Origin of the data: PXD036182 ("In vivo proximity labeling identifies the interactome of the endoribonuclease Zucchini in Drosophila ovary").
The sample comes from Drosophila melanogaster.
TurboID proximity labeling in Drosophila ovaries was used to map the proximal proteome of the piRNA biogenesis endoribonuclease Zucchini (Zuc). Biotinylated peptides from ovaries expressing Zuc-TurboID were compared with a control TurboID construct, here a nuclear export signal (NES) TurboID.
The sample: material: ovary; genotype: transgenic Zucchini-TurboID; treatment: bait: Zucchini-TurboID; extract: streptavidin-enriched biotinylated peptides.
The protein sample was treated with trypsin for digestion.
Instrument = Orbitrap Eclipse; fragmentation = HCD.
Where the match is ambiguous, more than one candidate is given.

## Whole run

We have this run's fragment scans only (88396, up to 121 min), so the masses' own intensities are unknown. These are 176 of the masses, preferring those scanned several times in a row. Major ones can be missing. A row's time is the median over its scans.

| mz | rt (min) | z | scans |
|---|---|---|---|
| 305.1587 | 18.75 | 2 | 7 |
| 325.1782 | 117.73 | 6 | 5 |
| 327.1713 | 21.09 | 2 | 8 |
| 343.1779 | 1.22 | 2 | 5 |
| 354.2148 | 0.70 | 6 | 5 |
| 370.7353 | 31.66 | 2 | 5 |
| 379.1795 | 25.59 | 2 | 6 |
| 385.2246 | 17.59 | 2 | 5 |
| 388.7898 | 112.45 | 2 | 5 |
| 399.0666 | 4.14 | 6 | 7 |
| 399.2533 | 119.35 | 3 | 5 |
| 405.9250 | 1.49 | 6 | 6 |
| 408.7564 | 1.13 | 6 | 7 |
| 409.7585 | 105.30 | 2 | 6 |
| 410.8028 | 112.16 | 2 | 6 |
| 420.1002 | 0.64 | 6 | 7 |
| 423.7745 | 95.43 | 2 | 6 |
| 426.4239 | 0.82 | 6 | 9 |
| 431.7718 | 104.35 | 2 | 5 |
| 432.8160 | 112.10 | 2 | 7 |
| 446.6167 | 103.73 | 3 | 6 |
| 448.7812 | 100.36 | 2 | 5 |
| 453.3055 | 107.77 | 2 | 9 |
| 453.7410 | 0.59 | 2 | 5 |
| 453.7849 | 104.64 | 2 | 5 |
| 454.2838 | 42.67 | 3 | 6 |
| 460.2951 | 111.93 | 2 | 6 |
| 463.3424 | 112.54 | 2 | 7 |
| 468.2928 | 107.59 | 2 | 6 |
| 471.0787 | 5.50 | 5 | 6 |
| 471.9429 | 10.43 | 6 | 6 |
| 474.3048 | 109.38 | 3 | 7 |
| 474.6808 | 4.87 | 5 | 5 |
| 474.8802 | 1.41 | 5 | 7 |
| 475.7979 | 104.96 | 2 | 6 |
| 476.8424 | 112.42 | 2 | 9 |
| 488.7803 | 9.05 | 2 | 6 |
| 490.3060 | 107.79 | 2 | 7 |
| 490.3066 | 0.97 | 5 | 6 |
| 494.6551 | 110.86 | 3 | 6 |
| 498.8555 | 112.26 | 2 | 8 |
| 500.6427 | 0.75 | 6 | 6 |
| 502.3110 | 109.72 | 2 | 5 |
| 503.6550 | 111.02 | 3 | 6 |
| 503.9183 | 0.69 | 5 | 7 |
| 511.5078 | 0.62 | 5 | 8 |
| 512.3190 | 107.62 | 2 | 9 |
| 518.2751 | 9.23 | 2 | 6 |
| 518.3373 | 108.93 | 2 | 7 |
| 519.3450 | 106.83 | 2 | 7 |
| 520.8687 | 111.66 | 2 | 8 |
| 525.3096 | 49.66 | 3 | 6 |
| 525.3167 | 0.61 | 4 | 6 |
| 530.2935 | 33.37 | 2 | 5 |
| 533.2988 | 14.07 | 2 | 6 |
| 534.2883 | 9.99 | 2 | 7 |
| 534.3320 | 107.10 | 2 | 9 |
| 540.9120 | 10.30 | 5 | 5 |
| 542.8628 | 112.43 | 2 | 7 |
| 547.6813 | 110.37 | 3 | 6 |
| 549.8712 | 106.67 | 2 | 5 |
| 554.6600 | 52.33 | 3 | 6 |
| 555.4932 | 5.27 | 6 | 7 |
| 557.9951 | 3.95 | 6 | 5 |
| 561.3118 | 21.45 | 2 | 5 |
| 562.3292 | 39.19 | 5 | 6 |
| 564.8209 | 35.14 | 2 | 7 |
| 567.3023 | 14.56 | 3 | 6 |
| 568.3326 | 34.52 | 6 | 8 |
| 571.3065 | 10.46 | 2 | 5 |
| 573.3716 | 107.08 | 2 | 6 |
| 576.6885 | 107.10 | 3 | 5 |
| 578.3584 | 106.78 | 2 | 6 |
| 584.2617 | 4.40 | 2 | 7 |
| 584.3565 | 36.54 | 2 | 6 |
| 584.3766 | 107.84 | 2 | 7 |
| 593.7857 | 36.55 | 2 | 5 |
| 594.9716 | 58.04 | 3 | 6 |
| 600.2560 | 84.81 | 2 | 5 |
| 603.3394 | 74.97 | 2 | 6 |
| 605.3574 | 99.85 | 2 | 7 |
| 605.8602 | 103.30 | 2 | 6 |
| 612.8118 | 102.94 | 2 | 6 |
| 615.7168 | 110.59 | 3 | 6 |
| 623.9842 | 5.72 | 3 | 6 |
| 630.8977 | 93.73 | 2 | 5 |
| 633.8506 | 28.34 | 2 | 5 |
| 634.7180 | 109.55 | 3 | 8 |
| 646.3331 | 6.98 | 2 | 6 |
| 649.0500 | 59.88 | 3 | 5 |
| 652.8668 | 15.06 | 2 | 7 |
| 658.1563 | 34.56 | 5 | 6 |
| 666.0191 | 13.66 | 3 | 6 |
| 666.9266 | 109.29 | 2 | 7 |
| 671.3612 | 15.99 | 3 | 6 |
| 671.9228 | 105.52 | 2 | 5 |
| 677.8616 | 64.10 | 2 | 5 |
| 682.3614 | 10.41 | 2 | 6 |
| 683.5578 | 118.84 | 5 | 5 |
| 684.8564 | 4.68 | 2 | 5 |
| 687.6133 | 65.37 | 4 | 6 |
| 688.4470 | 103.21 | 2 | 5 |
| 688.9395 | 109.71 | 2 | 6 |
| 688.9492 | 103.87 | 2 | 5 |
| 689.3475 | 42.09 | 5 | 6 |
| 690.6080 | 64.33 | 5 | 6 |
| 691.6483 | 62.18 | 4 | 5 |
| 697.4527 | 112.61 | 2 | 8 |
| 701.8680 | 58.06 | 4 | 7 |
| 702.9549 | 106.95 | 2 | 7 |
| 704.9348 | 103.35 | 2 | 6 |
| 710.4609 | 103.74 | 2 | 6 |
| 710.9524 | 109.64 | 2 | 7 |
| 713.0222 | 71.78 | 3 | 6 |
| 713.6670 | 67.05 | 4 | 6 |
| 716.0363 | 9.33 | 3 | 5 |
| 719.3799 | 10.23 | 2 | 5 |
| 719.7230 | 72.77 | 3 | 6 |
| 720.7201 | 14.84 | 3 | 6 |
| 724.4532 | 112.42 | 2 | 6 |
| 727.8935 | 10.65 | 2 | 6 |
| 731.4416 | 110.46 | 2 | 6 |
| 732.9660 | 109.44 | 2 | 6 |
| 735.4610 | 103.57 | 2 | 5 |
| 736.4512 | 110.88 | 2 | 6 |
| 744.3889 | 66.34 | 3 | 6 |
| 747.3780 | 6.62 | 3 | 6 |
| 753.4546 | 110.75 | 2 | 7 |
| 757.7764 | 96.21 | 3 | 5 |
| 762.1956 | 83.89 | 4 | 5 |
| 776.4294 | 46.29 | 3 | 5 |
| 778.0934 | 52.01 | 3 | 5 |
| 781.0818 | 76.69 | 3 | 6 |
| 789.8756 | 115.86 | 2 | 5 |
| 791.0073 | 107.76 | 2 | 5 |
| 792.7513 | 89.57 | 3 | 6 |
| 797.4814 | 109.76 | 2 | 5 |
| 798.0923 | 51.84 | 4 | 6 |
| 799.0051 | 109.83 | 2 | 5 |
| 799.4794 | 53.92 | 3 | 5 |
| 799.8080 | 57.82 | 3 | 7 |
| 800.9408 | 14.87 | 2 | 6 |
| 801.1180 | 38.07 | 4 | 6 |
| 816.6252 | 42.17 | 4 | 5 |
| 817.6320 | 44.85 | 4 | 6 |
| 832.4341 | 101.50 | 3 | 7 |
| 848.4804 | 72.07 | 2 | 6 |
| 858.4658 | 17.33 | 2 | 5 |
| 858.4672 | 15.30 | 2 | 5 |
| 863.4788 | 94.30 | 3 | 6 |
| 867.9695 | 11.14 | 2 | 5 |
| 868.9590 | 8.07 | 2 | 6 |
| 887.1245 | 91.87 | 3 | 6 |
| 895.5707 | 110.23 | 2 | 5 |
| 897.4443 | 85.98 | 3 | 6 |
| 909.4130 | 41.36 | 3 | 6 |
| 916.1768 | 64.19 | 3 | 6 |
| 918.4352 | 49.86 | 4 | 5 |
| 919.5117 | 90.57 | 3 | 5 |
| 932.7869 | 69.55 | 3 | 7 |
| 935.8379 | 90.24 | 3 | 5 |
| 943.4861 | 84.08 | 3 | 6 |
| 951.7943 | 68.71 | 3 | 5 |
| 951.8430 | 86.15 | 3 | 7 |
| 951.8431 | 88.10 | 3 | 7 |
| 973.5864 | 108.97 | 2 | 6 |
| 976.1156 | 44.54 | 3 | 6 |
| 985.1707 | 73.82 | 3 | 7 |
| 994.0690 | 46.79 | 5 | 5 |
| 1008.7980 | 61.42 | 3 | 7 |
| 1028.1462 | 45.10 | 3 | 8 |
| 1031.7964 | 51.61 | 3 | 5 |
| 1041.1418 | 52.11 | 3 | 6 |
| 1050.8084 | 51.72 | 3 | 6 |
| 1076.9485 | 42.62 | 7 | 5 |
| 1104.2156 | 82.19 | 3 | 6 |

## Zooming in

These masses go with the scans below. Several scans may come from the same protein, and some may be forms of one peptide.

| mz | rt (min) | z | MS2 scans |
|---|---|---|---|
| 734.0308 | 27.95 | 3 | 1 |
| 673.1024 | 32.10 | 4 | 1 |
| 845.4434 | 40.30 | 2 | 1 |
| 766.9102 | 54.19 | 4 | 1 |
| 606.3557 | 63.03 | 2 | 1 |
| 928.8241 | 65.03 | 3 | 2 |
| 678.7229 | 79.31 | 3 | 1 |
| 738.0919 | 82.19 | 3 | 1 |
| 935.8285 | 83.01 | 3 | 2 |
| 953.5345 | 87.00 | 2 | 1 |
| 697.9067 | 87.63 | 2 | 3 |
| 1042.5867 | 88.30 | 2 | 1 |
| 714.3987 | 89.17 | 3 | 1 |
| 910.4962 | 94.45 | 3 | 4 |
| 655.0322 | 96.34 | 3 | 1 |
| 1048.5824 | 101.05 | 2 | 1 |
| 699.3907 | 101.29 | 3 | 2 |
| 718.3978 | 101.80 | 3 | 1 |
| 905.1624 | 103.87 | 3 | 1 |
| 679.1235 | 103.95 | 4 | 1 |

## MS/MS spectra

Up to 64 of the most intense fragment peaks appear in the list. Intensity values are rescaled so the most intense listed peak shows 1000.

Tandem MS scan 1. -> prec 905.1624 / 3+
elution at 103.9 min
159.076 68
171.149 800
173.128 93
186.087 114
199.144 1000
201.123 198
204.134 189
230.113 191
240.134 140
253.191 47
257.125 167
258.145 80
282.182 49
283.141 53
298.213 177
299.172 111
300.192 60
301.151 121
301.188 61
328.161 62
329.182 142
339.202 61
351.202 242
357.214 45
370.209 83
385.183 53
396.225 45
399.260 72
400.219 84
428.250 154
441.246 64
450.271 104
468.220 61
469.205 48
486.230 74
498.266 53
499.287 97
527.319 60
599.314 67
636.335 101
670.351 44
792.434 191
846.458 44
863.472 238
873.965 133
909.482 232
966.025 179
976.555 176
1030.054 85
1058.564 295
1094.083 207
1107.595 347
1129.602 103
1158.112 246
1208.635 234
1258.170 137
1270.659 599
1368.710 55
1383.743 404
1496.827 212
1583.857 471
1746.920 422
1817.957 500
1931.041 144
Likeliest peptide: VVVTGAAGQIAYSLLYMIARGEVFGK (very strong)
Source protein: Malate dehydrogenase (Mdh1, Q8MQS7)
Peaks accounted for:
159.076,TG internal
171.149,a2
173.128,VT-CO internal
186.087,GQ internal
199.144,b2
201.123,VT internal
204.134,y2
230.113,TGA internal
240.134,VTG-H2O internal
257.125,AGQ internal
258.145,VTG internal
282.182,VVT-H2O internal
298.213,b3
299.172,GQI internal
300.192,VVT internal
301.151,TGAA internal
328.161,AAGQ internal
329.182,VTGA internal
351.202,y3
357.214,VVTG internal
370.209,AGQI internal
399.260,b4
450.271,y4
527.319,b6
636.335,y6
792.434,y7
863.472,y8
873.965,y15(2+)
909.482,y16(2+)
966.025,y17(2+)
976.555,y9
1030.054,y18(2+)
1058.564,y19(2+)
1094.083,y20(2+)
1107.595,y10
1129.602,y21(2+)
1158.112,y22(2+)
1208.635,y23(2+)
1258.170,y24(2+)
1270.659,y11
1383.743,y12
1496.827,y13
1583.857,y14
1746.920,y15
1817.957,y16
1931.041,y17

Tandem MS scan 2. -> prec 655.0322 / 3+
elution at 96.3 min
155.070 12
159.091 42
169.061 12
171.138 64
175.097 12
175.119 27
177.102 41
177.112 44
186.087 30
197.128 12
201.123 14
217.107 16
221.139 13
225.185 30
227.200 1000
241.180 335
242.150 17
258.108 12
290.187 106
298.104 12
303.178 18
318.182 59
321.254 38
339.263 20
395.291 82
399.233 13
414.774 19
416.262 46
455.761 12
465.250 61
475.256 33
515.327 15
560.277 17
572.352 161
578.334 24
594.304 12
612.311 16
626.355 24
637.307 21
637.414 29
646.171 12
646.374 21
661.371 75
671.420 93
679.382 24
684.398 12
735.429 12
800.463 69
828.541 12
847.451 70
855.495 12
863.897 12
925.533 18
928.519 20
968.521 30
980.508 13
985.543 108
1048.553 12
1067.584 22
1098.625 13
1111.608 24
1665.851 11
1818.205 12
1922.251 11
Likeliest peptide: (cam)-FIFLTWIGQEVGVIQR (moderate)
Source protein: Coactosin-like protein (CG6891, Q8MQZ6), if the peptide is right
Peaks accounted for:
159.091,imm W
175.119,y1
177.102,a1
290.187,a2
303.178,y2
318.182,b2
399.233,y3-NH3
416.262,y3
455.761,y8-H2O(2+)
465.250,b3
515.327,y4
572.352,y5
578.334,b4
661.371,b5-H2O
671.420,y6
679.382,b5
800.463,y7
847.451,b6-H2O
928.519,y8
968.521,y9-NH3
985.543,y9
1098.625,y10

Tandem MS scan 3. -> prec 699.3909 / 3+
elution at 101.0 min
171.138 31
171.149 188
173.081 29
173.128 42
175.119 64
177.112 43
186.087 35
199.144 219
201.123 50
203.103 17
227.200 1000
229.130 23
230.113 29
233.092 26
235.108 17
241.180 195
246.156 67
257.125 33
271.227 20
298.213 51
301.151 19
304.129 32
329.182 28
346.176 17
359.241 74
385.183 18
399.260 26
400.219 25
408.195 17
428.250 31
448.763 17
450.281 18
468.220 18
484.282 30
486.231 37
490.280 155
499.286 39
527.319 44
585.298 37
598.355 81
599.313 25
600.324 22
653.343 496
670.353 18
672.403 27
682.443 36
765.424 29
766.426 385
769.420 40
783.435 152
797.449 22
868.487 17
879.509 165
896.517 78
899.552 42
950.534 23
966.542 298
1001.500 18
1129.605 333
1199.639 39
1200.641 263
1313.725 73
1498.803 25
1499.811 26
Relative to scan 1, the neutral mass is about 617.31 Da lighter. The peaks in common include scan 1's b2, b3, b4 and b6. Shifted by that mass: that scan's y7 to 175.119 (y1 here), y8 to 246.156 (y2 here), y9 to 359.241 (y3 here), y10 to 490.280 (y4 here), y11 to 653.343 (y5 here).
Likeliest peptide: VVVTGAAGQIAYSLLYMIAR (very strong)
Source protein: Malate dehydrogenase (Mdh1, Q8MQS7)
Peaks accounted for:
171.149,a2
173.128,VT-CO internal
175.119,y1
186.087,GQ internal
199.144,b2
201.123,VT internal
229.130,y2-NH3
230.113,TGA internal
235.108,AY internal
246.156,y2
257.125,AGQ internal
298.213,b3
301.151,TGAA internal
329.182,VTGA internal
359.241,y3
399.260,b4
408.195,LYM internal
490.280,y4
527.319,b6
598.355,b7
600.324,y17(3+)
653.343,y5
765.424,b9-H2O
766.426,y6
783.435,b9
879.509,y7
896.517,b10
950.534,b11-NH3
966.542,y8
1129.605,y9
1199.639,b13-H2O
1200.641,y10
1313.725,y11
1498.803,y13
1499.811,y13 iso1

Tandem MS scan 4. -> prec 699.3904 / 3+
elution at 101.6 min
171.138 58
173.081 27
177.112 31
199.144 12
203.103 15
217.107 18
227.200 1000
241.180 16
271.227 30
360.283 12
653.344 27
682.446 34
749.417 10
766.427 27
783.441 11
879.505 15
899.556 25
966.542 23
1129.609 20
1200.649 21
Same precursor as scan 3. Shared peaks include scan 3's b2, b9, y5, y6, y7, y8, y9 and y10.
Likeliest peptide: VVVTGAAGQIAYSLLYMIAR (strong)
Source protein: Malate dehydrogenase (Mdh1, Q8MQS7)
Peaks accounted for:
199.144,b2
653.344,y5
766.427,y6
783.441,b9
879.505,y7
966.542,y8
1129.609,y9
1200.649,y10

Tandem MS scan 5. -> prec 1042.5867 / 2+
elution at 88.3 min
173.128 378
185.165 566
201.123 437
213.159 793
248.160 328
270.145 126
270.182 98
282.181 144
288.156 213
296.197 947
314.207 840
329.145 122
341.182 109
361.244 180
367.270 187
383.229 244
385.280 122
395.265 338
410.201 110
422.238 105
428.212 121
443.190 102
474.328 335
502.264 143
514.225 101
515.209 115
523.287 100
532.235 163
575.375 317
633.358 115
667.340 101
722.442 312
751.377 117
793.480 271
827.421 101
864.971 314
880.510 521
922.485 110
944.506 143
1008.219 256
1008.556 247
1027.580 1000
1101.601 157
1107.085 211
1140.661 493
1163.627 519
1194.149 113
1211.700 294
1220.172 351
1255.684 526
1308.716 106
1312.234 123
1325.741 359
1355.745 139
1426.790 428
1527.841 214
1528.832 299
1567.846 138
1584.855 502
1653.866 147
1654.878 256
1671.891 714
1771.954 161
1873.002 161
Likeliest peptide: IVTVSGTTNAIFSAFTLITK (very strong)
Source protein: Mushroom-body expressed, isoform K (mub, M9NEH9)
Peaks accounted for:
173.128,VT-CO internal
185.165,a2
201.123,VT internal
213.159,b2
248.160,y2
270.145,TVS-H2O internal
288.156,TVS internal
296.197,b3-H2O
314.207,b3
361.244,y3
395.265,b4-H2O
474.328,y4
575.375,y5
722.442,y6
793.480,y7
880.510,y8
944.506,b10
1027.580,y9
1140.661,y10
1211.700,y11
1308.716,y12-NH3
1325.741,y12
1426.790,y13
1527.841,y14
1528.832,y14 iso1
1567.846,y15-NH3
1584.855,y15
1654.878,y16-NH3
1671.891,y16

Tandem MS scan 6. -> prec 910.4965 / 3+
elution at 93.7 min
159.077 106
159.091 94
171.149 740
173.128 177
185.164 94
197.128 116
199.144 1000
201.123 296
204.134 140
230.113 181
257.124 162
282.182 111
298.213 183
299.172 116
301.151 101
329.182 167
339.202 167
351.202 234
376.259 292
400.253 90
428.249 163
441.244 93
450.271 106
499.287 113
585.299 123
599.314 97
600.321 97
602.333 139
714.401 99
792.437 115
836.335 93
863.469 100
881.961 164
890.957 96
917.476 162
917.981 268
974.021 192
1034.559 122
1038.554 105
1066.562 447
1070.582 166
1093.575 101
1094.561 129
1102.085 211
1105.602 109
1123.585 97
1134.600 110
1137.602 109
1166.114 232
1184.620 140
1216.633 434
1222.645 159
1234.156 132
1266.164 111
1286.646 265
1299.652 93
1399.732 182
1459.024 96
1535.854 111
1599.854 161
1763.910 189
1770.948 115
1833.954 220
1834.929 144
Relative to scan 1, this peptide measures about 16.00 Da heavier. Shared peaks include that scan's b2, b3, y2, y3, y4, y7 and y8. Moved by the same mass, divided by the ion's charge: that scan's y10 to 1123.585, y11 to 1286.646, y12 to 1399.732, y14 to 1599.854, y15(2+) to 881.961.
Likeliest peptide: VVVTGAAGQIAYSLLYM(ox)IARGEVFGK (very strong)
Source protein: Malate dehydrogenase (Mdh1, Q8MQS7)
Peaks accounted for:
159.077,TG internal
171.149,a2
173.128,VT-CO internal
199.144,b2
201.123,VT internal
204.134,y2
230.113,TGA internal
257.124,AGQ internal
298.213,b3
299.172,GQI internal
301.151,TGAA internal
329.182,VTGA internal
351.202,y3
450.271,y4
792.437,y7
863.469,y8
881.961,y15(2+)
917.476,y16(2+)
917.981,y16(2+) iso1
974.021,y17(2+)
1034.559,y19-CH4SO(2+)
1038.554,b20-H2O(2+)
1066.562,y19(2+)
1093.575,y20-NH3(2+)
1102.085,y20(2+)
1105.602,y21-CH4SO(2+)
1123.585,y10
1137.602,y21(2+)
1166.114,y22(2+)
1216.633,y23(2+)
1266.164,y24(2+)
1286.646,y11
1399.732,y12
1535.854,y14-CH4SO
1599.854,y14
1833.954,y16

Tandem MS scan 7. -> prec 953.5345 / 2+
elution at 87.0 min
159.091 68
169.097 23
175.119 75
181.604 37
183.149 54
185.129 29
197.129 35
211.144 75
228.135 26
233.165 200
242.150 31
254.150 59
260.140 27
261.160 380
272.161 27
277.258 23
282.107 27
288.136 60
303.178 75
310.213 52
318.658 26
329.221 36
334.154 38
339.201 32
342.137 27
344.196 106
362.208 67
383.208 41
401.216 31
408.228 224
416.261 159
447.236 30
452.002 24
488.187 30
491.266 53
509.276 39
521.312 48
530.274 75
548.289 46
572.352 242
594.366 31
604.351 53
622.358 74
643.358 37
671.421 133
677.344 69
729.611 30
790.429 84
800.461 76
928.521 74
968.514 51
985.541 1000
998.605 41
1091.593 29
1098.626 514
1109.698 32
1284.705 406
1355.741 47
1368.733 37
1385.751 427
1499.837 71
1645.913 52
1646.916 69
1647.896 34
Likeliest peptide: FIFLTWIGQEVGVIQR (very strong)
Source protein: Coactosin-like protein (CG6891, Q8MQZ6)
Peaks accounted for:
159.091,imm W
175.119,y1
233.165,a2
242.150,IQ internal
260.140,TW-CO internal
261.160,b2
288.136,TW internal
303.178,y2
344.196,FLT-H2O internal
362.208,FLT internal
383.208,LTW-H2O internal
401.216,LTW internal
408.228,b3
416.261,y3
521.312,b4
548.289,FLTW internal
572.352,y5
594.366,a5
604.351,b5-H2O
622.358,b5
671.421,y6
790.429,b6-H2O
800.461,y7
928.521,y8
968.514,y9-NH3
985.541,y9
1098.626,y10
1284.705,y11
1368.733,y12-NH3
1385.751,y12
1645.913,y14
1646.916,y14 iso1

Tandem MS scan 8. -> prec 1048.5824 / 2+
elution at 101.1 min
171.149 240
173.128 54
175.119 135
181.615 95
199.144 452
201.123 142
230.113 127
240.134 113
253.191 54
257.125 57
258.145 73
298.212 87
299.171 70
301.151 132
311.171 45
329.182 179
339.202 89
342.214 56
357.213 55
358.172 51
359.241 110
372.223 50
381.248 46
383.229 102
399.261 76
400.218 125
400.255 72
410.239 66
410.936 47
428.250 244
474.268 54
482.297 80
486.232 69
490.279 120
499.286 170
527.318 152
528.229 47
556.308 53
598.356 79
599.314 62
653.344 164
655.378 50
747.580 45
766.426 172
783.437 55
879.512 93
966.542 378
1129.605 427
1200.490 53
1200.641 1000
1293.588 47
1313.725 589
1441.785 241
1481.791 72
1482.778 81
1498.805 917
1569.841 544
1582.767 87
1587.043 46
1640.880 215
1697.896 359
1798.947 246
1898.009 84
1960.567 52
The same neutral mass as scan 3, in a different charge state and at about the same time. Recurring here: scan 3's y5, y6, y7, y8, y9, y10, y11 and y13.
Likeliest peptide: VVVTGAAGQIAYSLLYMIAR (very strong)
Source protein: Malate dehydrogenase (Mdh1, Q8MQS7)
Peaks accounted for:
171.149,a2
173.128,VT-CO internal
175.119,y1
199.144,b2
201.123,VT internal
230.113,TGA internal
240.134,VTG-H2O internal
257.125,AGQ internal
258.145,VTG internal
298.212,b3
299.171,GQI internal
301.151,TGAA internal
329.182,VTGA internal
342.214,y3-NH3
357.213,VVTG internal
359.241,y3
381.248,b4-H2O
399.261,b4
490.279,y4
527.318,b6
598.356,b7
653.344,y5
655.378,b8
766.426,y6
783.437,b9
879.512,y7
966.542,y8
1129.605,y9
1200.641,y10
1313.725,y11
1441.785,y12
1481.791,y13-NH3
1498.805,y13
1569.841,y14
1640.880,y15
1697.896,y16
1798.947,y17
1898.009,y18

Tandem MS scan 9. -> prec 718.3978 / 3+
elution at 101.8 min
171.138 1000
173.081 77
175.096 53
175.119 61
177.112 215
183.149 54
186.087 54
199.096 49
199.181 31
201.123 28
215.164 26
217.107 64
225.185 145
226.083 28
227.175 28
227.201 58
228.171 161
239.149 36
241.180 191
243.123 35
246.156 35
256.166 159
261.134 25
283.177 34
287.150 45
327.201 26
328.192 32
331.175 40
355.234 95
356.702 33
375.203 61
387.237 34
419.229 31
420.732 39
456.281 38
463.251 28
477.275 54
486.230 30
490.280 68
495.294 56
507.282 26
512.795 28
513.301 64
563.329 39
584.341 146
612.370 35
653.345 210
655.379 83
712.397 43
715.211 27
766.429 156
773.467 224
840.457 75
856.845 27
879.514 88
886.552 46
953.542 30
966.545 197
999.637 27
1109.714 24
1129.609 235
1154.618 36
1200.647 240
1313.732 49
Against scan 3, the neutral mass is about 57.02 Da heavier. Shared peaks include scan 3's y4, y5, y6, y7, y8, y9, y10 and y11. Shifted by that mass: that scan's b2 to 256.166, b3 to 355.234, b4 to 456.281, b6 to 584.341, b7 to 655.379.
Likeliest peptide: (cam)-VVVTGAAGQIAYSLLYMIAR (moderate)
Source protein: Malate dehydrogenase (Mdh1, Q8MQS7), if the peptide is right
Peaks accounted for:
175.119,y1
186.087,GQ internal
199.181,LL-CO internal
201.123,VT internal
227.175,LL internal
228.171,a2
246.156,y2
256.166,b2
355.234,b3
375.203,y6-NH3(2+)
456.281,b4
477.275,YSLL internal
490.280,y4
495.294,b5-H2O
513.301,b5
584.341,b6
653.345,y5
655.379,b7
712.397,b8
766.429,y6
840.457,b9
879.514,y7
953.542,b10
966.545,y8
1129.609,y9
1200.647,y10
1313.732,y11

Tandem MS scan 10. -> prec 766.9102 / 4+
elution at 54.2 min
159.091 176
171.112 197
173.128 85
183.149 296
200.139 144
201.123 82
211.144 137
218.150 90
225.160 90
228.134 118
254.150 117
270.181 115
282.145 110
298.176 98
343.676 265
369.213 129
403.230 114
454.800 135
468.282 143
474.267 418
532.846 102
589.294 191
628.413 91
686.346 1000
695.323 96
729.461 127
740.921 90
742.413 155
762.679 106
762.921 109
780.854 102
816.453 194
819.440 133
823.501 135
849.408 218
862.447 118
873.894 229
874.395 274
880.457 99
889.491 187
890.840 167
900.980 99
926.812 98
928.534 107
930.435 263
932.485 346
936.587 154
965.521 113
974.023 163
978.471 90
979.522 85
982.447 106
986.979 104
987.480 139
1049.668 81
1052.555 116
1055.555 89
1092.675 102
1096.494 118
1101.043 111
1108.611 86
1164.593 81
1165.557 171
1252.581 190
Likeliest peptide: LGVPISAVKNIIIWGNHSSTQYPDAGQAK (very strong)
Source protein: Malate dehydrogenase (Mdh1, Q8MQS7)
Peaks accounted for:
159.091,imm W
171.112,b2
183.149,PI-CO internal
200.139,y2-H2O
201.123,y2-NH3
211.144,PI internal
218.150,y2
228.134,NI internal
254.150,GVP internal
270.181,b3
298.176,PIS internal
343.676,y7(2+)
369.213,PISA internal
403.230,y4
468.282,PISAV internal
474.267,y5
589.294,y6
686.346,y7
695.323,y13(2+)
780.854,y15(2+)
849.408,y8
862.447,y24(3+)
873.894,y16(2+)
874.395,y16(2+) iso1
930.435,y17(2+)
932.485,y26(3+)
978.471,y18-NH3(2+)
986.979,y18(2+)
987.480,y18(2+) iso1
1092.675,b11
1108.611,b21(2+)
1164.593,y21(2+)
1165.557,y11
1252.581,y12

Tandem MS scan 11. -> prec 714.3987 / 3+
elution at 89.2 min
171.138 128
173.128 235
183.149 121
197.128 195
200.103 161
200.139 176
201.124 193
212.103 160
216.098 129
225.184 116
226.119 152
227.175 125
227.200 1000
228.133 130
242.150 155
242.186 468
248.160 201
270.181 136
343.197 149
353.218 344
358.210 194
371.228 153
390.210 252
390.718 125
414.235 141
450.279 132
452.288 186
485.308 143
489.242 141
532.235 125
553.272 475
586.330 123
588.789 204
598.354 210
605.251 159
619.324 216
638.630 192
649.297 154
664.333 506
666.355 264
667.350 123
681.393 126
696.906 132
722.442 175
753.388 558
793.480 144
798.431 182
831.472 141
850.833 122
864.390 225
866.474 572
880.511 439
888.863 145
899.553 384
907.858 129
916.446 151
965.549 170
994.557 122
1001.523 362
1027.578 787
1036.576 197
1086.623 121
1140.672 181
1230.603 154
Likeliest peptide: (cam)-IVTVSGTTNAIFSAFTLITK (weak)
Source protein: Mushroom-body expressed, isoform K (mub, M9NEH9), if the peptide is right
Peaks accounted for:
242.186,a2
248.160,y2
270.181,b2
353.218,b3-H2O
371.228,b3
452.288,b4-H2O
722.442,y6
793.480,y7
798.431,b8-H2O
880.511,y8
1001.523,b10
1027.578,y9
1140.672,y10

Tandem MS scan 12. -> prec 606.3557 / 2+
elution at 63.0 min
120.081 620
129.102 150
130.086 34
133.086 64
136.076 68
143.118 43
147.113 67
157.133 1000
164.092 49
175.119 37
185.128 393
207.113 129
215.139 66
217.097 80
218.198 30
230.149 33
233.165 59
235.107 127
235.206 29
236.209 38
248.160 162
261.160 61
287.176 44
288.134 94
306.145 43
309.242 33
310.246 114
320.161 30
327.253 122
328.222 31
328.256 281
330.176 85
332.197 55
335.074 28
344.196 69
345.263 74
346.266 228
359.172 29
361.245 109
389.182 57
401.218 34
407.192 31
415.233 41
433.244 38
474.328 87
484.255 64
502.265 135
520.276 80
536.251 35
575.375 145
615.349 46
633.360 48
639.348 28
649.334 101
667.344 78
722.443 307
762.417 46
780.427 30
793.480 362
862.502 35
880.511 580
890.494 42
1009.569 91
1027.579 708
Relative to scan 5, this peptide measures about 872.46 Da lighter. The peaks in common include scan 5's y2, y3, y4, y5, y6, y7, y8 and y9.
Likeliest peptide: AIFSAFTLITK (very strong)
Source protein: Mushroom-body expressed, isoform K (mub, M9NEH9)
Peaks accounted for:
120.081,imm F
129.102,y1-H2O
130.086,y1-NH3
147.113,y1
157.133,a2
185.128,b2
207.113,FS-CO internal
215.139,TL internal
217.097,FS-H2O internal
230.149,y2-H2O
233.165,IF-CO internal
235.107,FS internal
248.160,y2
261.160,IF internal
288.134,FSA-H2O internal
306.145,FSA internal
320.161,AFT internal
328.222,TLI internal
332.197,b3
361.245,y3
401.218,b4-H2O
407.192,SAFT internal
433.244,AFTL internal
474.328,y4
575.375,y5
722.443,y6
793.480,y7
862.502,y8-H2O
880.511,y8
1009.569,y9-H2O
1027.579,y9

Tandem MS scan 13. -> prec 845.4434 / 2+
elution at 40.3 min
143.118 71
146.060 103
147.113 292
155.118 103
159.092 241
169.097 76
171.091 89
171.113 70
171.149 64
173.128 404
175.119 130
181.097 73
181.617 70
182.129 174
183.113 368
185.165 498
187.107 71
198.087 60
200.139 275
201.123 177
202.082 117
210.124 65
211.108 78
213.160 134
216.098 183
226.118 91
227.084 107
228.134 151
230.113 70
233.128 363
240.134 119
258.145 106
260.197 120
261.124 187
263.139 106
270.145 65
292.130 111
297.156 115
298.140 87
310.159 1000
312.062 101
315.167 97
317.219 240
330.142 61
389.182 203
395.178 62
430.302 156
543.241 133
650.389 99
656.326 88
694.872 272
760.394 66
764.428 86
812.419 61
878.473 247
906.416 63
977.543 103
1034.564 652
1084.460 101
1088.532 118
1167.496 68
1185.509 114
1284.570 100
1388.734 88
Likeliest peptide: LGMK(bio)GVNNGYLGLK (strong)
Source protein: Acyl-coenzyme A oxidase 1 (Acox1, Q7KML2)
Peaks accounted for:
143.118,a2
147.113,y1
171.113,b2
260.197,y2
317.219,y3
430.302,y4
543.241,GMK(bio) internal
650.389,y6
656.326,b4
694.872,y11(2+)
760.394,y12(2+)
764.428,y7
812.419,b6
878.473,y8
977.543,y9
1034.564,y10
1388.734,y11

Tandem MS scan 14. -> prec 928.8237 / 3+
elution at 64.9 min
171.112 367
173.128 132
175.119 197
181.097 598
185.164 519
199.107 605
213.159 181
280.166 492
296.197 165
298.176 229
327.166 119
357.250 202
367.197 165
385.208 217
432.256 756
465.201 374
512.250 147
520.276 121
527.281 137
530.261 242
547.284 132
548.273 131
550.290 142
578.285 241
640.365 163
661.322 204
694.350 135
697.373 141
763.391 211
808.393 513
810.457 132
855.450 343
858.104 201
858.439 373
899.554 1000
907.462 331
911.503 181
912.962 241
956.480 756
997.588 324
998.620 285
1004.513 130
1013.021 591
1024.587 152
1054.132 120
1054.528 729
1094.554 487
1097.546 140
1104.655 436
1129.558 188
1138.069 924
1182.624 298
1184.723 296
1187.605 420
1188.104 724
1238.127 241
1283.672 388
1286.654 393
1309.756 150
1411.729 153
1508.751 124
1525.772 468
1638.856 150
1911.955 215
Likeliest peptide: LVPTVSYISDAINQTKFVNFDGSLR (very strong)
Source protein: Acyl-coenzyme A oxidase 1 (Acox1, Q7KML2)
Peaks accounted for:
171.112,PT-CO internal
175.119,y1
181.097,PT-H2O internal
185.164,a2
199.107,PT internal
213.159,b2
280.166,VPT-H2O internal
298.176,VPT internal
385.208,PTVS internal
432.256,y4
530.261,y5-NH3
547.284,y5
548.273,PTVSY internal
694.350,y6
763.391,y13(2+)
808.393,y7
855.450,y15(2+)
858.104,y23(3+)
858.439,y23(3+) iso1
907.462,y8
912.962,y16(2+)
956.480,y17(2+)
1004.513,y18-NH3(2+)
1013.021,y18(2+)
1054.528,y9
1094.554,y19(2+)
1129.558,y20-NH3(2+)
1138.069,y20(2+)
1182.624,y10
1187.605,y21(2+)
1188.104,y21(2+) iso1
1238.127,y22(2+)
1283.672,y11
1286.654,y23(2+)
1411.729,y12
1508.751,y13-NH3
1525.772,y13
1638.856,y14
1911.955,y17

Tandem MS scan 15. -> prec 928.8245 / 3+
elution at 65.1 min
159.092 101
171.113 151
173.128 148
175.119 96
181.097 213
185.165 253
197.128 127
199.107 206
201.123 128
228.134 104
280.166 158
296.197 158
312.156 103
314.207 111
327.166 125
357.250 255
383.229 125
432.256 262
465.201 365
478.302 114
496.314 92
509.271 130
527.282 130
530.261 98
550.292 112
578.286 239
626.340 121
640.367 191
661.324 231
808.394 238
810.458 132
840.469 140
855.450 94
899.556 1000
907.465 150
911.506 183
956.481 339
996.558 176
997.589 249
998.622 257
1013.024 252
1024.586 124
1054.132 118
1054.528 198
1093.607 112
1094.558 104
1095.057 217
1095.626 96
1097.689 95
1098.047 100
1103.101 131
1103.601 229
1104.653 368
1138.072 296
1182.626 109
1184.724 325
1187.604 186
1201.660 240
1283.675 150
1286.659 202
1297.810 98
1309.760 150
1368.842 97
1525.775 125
The same precursor as scan 14 and at about the same time. Shared peaks include that scan's y13, y15(2+), y17(2+), y18(2+), y19(2+), y20(2+), y21(2+) and y23(2+).
Likeliest peptide: LVPTVSYISDAINQTKFVNFDGSLR (strong)
Source protein: Acyl-coenzyme A oxidase 1 (Acox1, Q7KML2)
Peaks accounted for:
175.119,y1
185.165,a2
432.256,y4
530.261,y5-NH3
808.394,y7
855.450,y15(2+)
907.465,y8
956.481,y17(2+)
1013.024,y18(2+)
1054.528,y9
1094.558,y19(2+)
1095.057,y19(2+) iso1
1138.072,y20(2+)
1182.626,y10
1187.604,y21(2+)
1283.675,y11
1286.659,y23(2+)
1525.775,y13

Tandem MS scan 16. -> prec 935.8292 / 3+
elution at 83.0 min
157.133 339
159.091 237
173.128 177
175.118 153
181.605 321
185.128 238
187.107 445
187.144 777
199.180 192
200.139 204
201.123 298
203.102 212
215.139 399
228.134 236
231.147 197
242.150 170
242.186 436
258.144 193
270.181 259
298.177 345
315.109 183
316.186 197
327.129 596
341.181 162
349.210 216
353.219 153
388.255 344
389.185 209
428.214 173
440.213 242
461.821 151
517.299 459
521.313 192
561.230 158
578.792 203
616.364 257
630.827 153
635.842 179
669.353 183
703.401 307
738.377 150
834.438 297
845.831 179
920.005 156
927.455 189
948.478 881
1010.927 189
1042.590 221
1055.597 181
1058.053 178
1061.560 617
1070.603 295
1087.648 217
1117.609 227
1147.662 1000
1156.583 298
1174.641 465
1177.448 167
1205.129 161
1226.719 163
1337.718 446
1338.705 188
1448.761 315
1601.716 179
Likeliest peptide: TITISGNPDSVALAQYLINMSVELQK (strong)
Source protein: Mushroom-body expressed, isoform K (mub, M9NEH9)
Peaks accounted for:
187.144,a2
215.139,b2
258.144,y2-NH3
298.177,b3-H2O
316.186,b3
327.129,NPD internal
388.255,y3
517.299,y4
616.364,y5
669.353,y11(2+)
703.401,y6
834.438,y7
948.478,y8
1061.560,y9
1156.583,b12
1174.641,y10
1337.718,y11
1448.761,y12-NH3

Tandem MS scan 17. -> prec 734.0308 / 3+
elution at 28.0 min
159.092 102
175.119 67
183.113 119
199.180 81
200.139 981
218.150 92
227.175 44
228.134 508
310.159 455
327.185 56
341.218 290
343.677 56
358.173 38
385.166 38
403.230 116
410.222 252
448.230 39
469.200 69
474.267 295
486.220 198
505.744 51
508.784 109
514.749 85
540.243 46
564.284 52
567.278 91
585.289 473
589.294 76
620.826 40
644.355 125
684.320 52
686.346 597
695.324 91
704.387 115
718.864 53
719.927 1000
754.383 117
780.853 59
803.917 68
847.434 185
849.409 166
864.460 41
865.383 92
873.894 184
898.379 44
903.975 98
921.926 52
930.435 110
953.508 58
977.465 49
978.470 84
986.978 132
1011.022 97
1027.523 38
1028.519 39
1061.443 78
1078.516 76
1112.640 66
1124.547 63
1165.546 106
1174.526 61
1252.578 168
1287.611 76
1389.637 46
Compared with scan 10, this peptide measures about 864.54 Da lighter. Shared peaks include scan 10's y8, y11, y12, y13(2+), y15(2+), y16(2+), y17(2+) and y18(2+). Shifted by that mass: scan 10's b11 to 228.134 (b2 here).
Likeliest peptide: NIIIWGNHSSTQYPDAGQAK (very strong)
Source protein: Malate dehydrogenase (Mdh1, Q8MQS7)
Peaks accounted for:
159.092,imm W
199.180,II-CO internal
200.139,a2
218.150,y2
227.175,II internal
228.134,b2
341.218,b3
343.677,y7(2+)
403.230,y4
469.200,PDAGQ internal
474.267,y5
540.243,PDAGQA internal
589.294,y6
686.346,y7
695.324,y13(2+)
780.853,y15(2+)
849.409,y8
865.383,y16-NH3(2+)
873.894,y16(2+)
921.926,y17-NH3(2+)
930.435,y17(2+)
977.465,y9
978.470,y18-NH3(2+)
986.978,y18(2+)
1078.516,y10
1165.546,y11
1252.578,y12
1389.637,y13

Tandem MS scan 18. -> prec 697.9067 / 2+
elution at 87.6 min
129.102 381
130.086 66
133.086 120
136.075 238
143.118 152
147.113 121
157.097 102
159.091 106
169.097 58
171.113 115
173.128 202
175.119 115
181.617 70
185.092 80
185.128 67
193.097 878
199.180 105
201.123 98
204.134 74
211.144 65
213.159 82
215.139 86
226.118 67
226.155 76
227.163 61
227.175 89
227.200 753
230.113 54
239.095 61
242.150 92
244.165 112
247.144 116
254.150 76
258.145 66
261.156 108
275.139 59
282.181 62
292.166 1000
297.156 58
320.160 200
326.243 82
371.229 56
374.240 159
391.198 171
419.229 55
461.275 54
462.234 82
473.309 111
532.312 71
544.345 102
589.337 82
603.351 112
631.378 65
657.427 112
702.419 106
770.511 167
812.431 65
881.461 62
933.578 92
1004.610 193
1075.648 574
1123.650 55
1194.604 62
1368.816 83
Likeliest peptide: no peptide assigned

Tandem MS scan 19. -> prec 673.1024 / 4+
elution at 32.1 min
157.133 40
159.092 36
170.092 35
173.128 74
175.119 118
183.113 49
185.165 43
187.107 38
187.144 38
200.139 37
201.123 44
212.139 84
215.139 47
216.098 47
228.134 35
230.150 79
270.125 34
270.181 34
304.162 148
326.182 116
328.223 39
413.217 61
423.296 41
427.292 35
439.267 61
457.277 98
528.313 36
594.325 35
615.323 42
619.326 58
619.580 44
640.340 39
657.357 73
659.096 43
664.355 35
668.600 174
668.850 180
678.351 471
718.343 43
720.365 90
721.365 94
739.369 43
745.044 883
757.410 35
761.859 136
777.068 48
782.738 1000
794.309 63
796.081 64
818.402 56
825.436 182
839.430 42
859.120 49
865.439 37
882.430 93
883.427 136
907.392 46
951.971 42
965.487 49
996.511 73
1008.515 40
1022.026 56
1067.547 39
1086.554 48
Likeliest peptide: GGTKIAEIRQISGAMIRISNC(cam)EER (very strong)
Source protein: Mushroom-body expressed, isoform K (mub, M9NEH9)
Peaks accounted for:
173.128,IS-CO internal
175.119,y1
183.113,IS-H2O internal
201.123,IS internal
212.139,TK-H2O internal
216.098,b3
230.150,TK internal
304.162,y2
326.182,b4-H2O
439.267,b5-H2O
457.277,b5
528.313,b6
619.326,y21(4+)
619.580,y21(4+) iso1
657.357,b7
668.600,prec-H2O(4+)
668.850,prec-NH3(4+)
678.351,y17(3+)
718.343,y12(2+)
721.365,y18(3+)
745.044,y19(3+)
757.410,b15(2+)
761.859,y13(2+)
782.738,y20(3+)
794.309,y6
796.081,b22(3+)
818.402,y14(2+)
825.436,y21(3+)
859.120,y22(3+)
882.430,y15(2+)
907.392,y7
951.971,y16-NH3(2+)
1008.515,y17-NH3(2+)

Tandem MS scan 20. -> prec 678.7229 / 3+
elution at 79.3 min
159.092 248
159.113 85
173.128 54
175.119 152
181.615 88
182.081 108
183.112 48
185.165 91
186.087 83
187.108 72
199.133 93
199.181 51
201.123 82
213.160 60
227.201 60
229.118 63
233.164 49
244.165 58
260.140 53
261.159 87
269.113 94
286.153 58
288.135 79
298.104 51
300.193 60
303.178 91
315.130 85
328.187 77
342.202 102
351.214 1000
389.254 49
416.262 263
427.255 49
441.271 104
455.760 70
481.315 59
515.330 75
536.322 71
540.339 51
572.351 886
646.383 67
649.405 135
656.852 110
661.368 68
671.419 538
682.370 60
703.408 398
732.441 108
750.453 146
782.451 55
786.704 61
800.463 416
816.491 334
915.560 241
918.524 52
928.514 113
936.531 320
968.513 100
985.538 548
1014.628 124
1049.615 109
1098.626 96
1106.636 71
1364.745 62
Relative to scan 7, the neutral mass is about 128.09 Da heavier. Recurring here: that scan's y2, y3, y5, y6, y7, y8, y9 and y10. Moved by the same mass: scan 7's b2 to 389.254 (b3 here), b3 to 536.322 (b4 here), b4 to 649.405 (b5 here), b5 to 750.453 (b6 here).
Likeliest peptide: KFIFLTWIGQEVGVIQR (very strong)
Source protein: Coactosin-like protein (CG6891, Q8MQZ6)
Peaks accounted for:
159.092,imm W
175.119,y1
185.165,VI-CO internal
186.087,GQ internal
201.123,EV-CO internal
213.160,VI internal
229.118,EV internal
233.164,FI-CO internal
260.140,TW-CO internal
261.159,FI internal
286.153,y2-NH3
288.135,TW internal
303.178,y2
315.130,GQE internal
389.254,b3
416.262,y3
455.760,y8-H2O(2+)
515.330,y4
536.322,b4
572.351,y5
649.405,b5
671.419,y6
682.370,b11(2+)
732.441,b6-H2O
750.453,b6
782.451,y7-H2O
800.463,y7
918.524,b7-H2O
928.514,y8
936.531,b7
968.513,y9-NH3
985.538,y9
1049.615,b8
1098.626,y10
1106.636,b9

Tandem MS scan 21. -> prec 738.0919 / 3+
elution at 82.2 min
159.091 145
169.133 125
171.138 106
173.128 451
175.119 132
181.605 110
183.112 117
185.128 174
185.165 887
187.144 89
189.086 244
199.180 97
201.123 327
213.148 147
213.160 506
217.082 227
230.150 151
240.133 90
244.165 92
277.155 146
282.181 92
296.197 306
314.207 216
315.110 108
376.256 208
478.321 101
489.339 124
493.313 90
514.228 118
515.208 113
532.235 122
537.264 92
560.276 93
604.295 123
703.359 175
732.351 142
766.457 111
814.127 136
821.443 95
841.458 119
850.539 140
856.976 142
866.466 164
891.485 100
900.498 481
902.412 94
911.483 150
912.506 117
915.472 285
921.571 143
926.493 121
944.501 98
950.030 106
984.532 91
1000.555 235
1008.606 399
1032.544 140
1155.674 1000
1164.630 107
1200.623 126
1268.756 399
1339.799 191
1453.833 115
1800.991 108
Against scan 5, this peptide measures about 128.10 Da heavier. Shared peaks include scan 5's b2, b3 and b10. Moved by the same mass: that scan's y2 to 376.256 (y3 here), y3 to 489.339 (y4 here), y6 to 850.539 (y7 here), y7 to 921.571 (y8 here), y8 to 1008.606 (y9 here).
Likeliest peptide: IVTVSGTTNAIFSAFTLITKK (very strong)
Source protein: Mushroom-body expressed, isoform K (mub, M9NEH9)
Peaks accounted for:
173.128,VT-CO internal
183.112,VT-H2O internal
185.128,AI internal
185.165,a2
201.123,VT internal
213.160,b2
230.150,TK internal
296.197,b3-H2O
314.207,b3
376.256,y3
489.339,y4
850.539,y7
856.976,y16(2+)
891.485,y17-H2O(2+)
900.498,y17(2+)
921.571,y8
926.493,b10-H2O
944.501,b10
950.030,y18(2+)
1000.555,y19(2+)
1008.606,y9
1155.674,y10
1268.756,y11
1339.799,y12
1453.833,y13

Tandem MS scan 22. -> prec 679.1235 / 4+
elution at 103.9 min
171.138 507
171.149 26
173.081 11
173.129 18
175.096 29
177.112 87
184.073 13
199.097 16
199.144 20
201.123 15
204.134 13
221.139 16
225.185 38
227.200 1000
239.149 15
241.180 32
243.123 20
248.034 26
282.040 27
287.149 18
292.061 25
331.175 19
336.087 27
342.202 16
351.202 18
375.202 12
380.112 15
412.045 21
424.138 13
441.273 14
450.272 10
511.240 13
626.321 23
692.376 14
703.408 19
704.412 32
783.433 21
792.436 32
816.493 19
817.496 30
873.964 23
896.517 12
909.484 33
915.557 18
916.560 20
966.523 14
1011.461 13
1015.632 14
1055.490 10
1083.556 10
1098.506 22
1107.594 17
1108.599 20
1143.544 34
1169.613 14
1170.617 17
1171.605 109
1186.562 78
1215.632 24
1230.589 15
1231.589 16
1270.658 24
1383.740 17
Same neutral mass as scan 1, at another charge and at about the same time. Recurring here: that scan's y3, y4, y7, y10, y11, y12, y15(2+) and y16(2+).
Likeliest peptide: VVVTGAAGQIAYSLLYMIARGEVFGK (strong)
Source protein: Malate dehydrogenase (Mdh1, Q8MQS7)
Peaks accounted for:
171.149,a2
199.144,b2
204.134,y2
351.202,y3
450.272,y4
692.376,y12(2+)
783.433,b9
792.436,y7
873.964,y15(2+)
896.517,b10
909.484,y16(2+)
1107.594,y10
1108.599,y10 iso1
1270.658,y11
1383.740,y12

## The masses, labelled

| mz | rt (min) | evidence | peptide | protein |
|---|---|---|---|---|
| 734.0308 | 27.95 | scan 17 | NIIIWGNHSSTQYPDAGQAK | Mdh1 |
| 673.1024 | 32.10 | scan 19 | GGTKIAEIRQISGAMIRISNC(cam)EER | mub |
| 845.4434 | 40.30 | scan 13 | LGMK(bio)GVNNGYLGLK | Acox1 |
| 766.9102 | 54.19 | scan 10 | LGVPISAVKNIIIWGNHSSTQYPDAGQAK | Mdh1 |
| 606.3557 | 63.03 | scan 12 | AIFSAFTLITK | mub |
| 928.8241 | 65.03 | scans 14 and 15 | LVPTVSYISDAINQTKFVNFDGSLR | Acox1 |
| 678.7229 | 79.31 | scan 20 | KFIFLTWIGQEVGVIQR | Coactosin-like protein (Q8MQZ6) |
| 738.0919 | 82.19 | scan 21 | IVTVSGTTNAIFSAFTLITKK | mub |
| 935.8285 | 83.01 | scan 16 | TITISGNPDSVALAQYLINMSVELQK | mub |
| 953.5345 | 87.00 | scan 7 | FIFLTWIGQEVGVIQR | Coactosin-like protein (Q8MQZ6) |
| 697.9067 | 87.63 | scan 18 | unlabelled | - |
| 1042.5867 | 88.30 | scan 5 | IVTVSGTTNAIFSAFTLITK | mub |
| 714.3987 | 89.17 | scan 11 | (cam)-IVTVSGTTNAIFSAFTLITK (only a guess) | mub, if the peptide is right |
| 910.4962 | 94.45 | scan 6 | VVVTGAAGQIAYSLLYM(ox)IARGEVFGK | Mdh1 |
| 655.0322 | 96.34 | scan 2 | (cam)-FIFLTWIGQEVGVIQR (uncertain) | Coactosin-like protein (Q8MQZ6), if the peptide is right |
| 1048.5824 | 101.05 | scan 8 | VVVTGAAGQIAYSLLYMIAR | Mdh1 |
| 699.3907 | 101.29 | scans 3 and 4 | VVVTGAAGQIAYSLLYMIAR | Mdh1 |
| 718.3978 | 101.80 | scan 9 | (cam)-VVVTGAAGQIAYSLLYMIAR (uncertain) | Mdh1, if the peptide is right |
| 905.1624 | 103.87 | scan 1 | VVVTGAAGQIAYSLLYMIARGEVFGK | Mdh1 |
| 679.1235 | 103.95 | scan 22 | VVVTGAAGQIAYSLLYMIARGEVFGK | Mdh1 |

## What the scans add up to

- Scans 1, 3, 4, 6, 8, 10, 17 and 22: 4 peptides of Malate dehydrogenase (Mdh1, Q8MQS7). These scans cover residues 7-32 and 171-199 of its 337 residues. Scan 9 may belong here too.
- Scans 5, 12, 16, 19 and 21: 5 peptides of Mushroom-body expressed, isoform K (mub, M9NEH9). These scans cover residues 68-88, 320-343 and 351-376 of its 573 residues. Scan 11 may belong here too.
- Scans 7 and 20: 2 peptides of Coactosin-like protein (CG6891, Q8MQZ6). These scans cover residues 200-216 of its 269 residues. Scan 2 may belong here too.
- Scans 13, 14 and 15: 2 peptides of Acyl-coenzyme A oxidase 1 (Acox1, Q7KML2). These scans cover residues 243-256 and 461-485 of its 669 residues.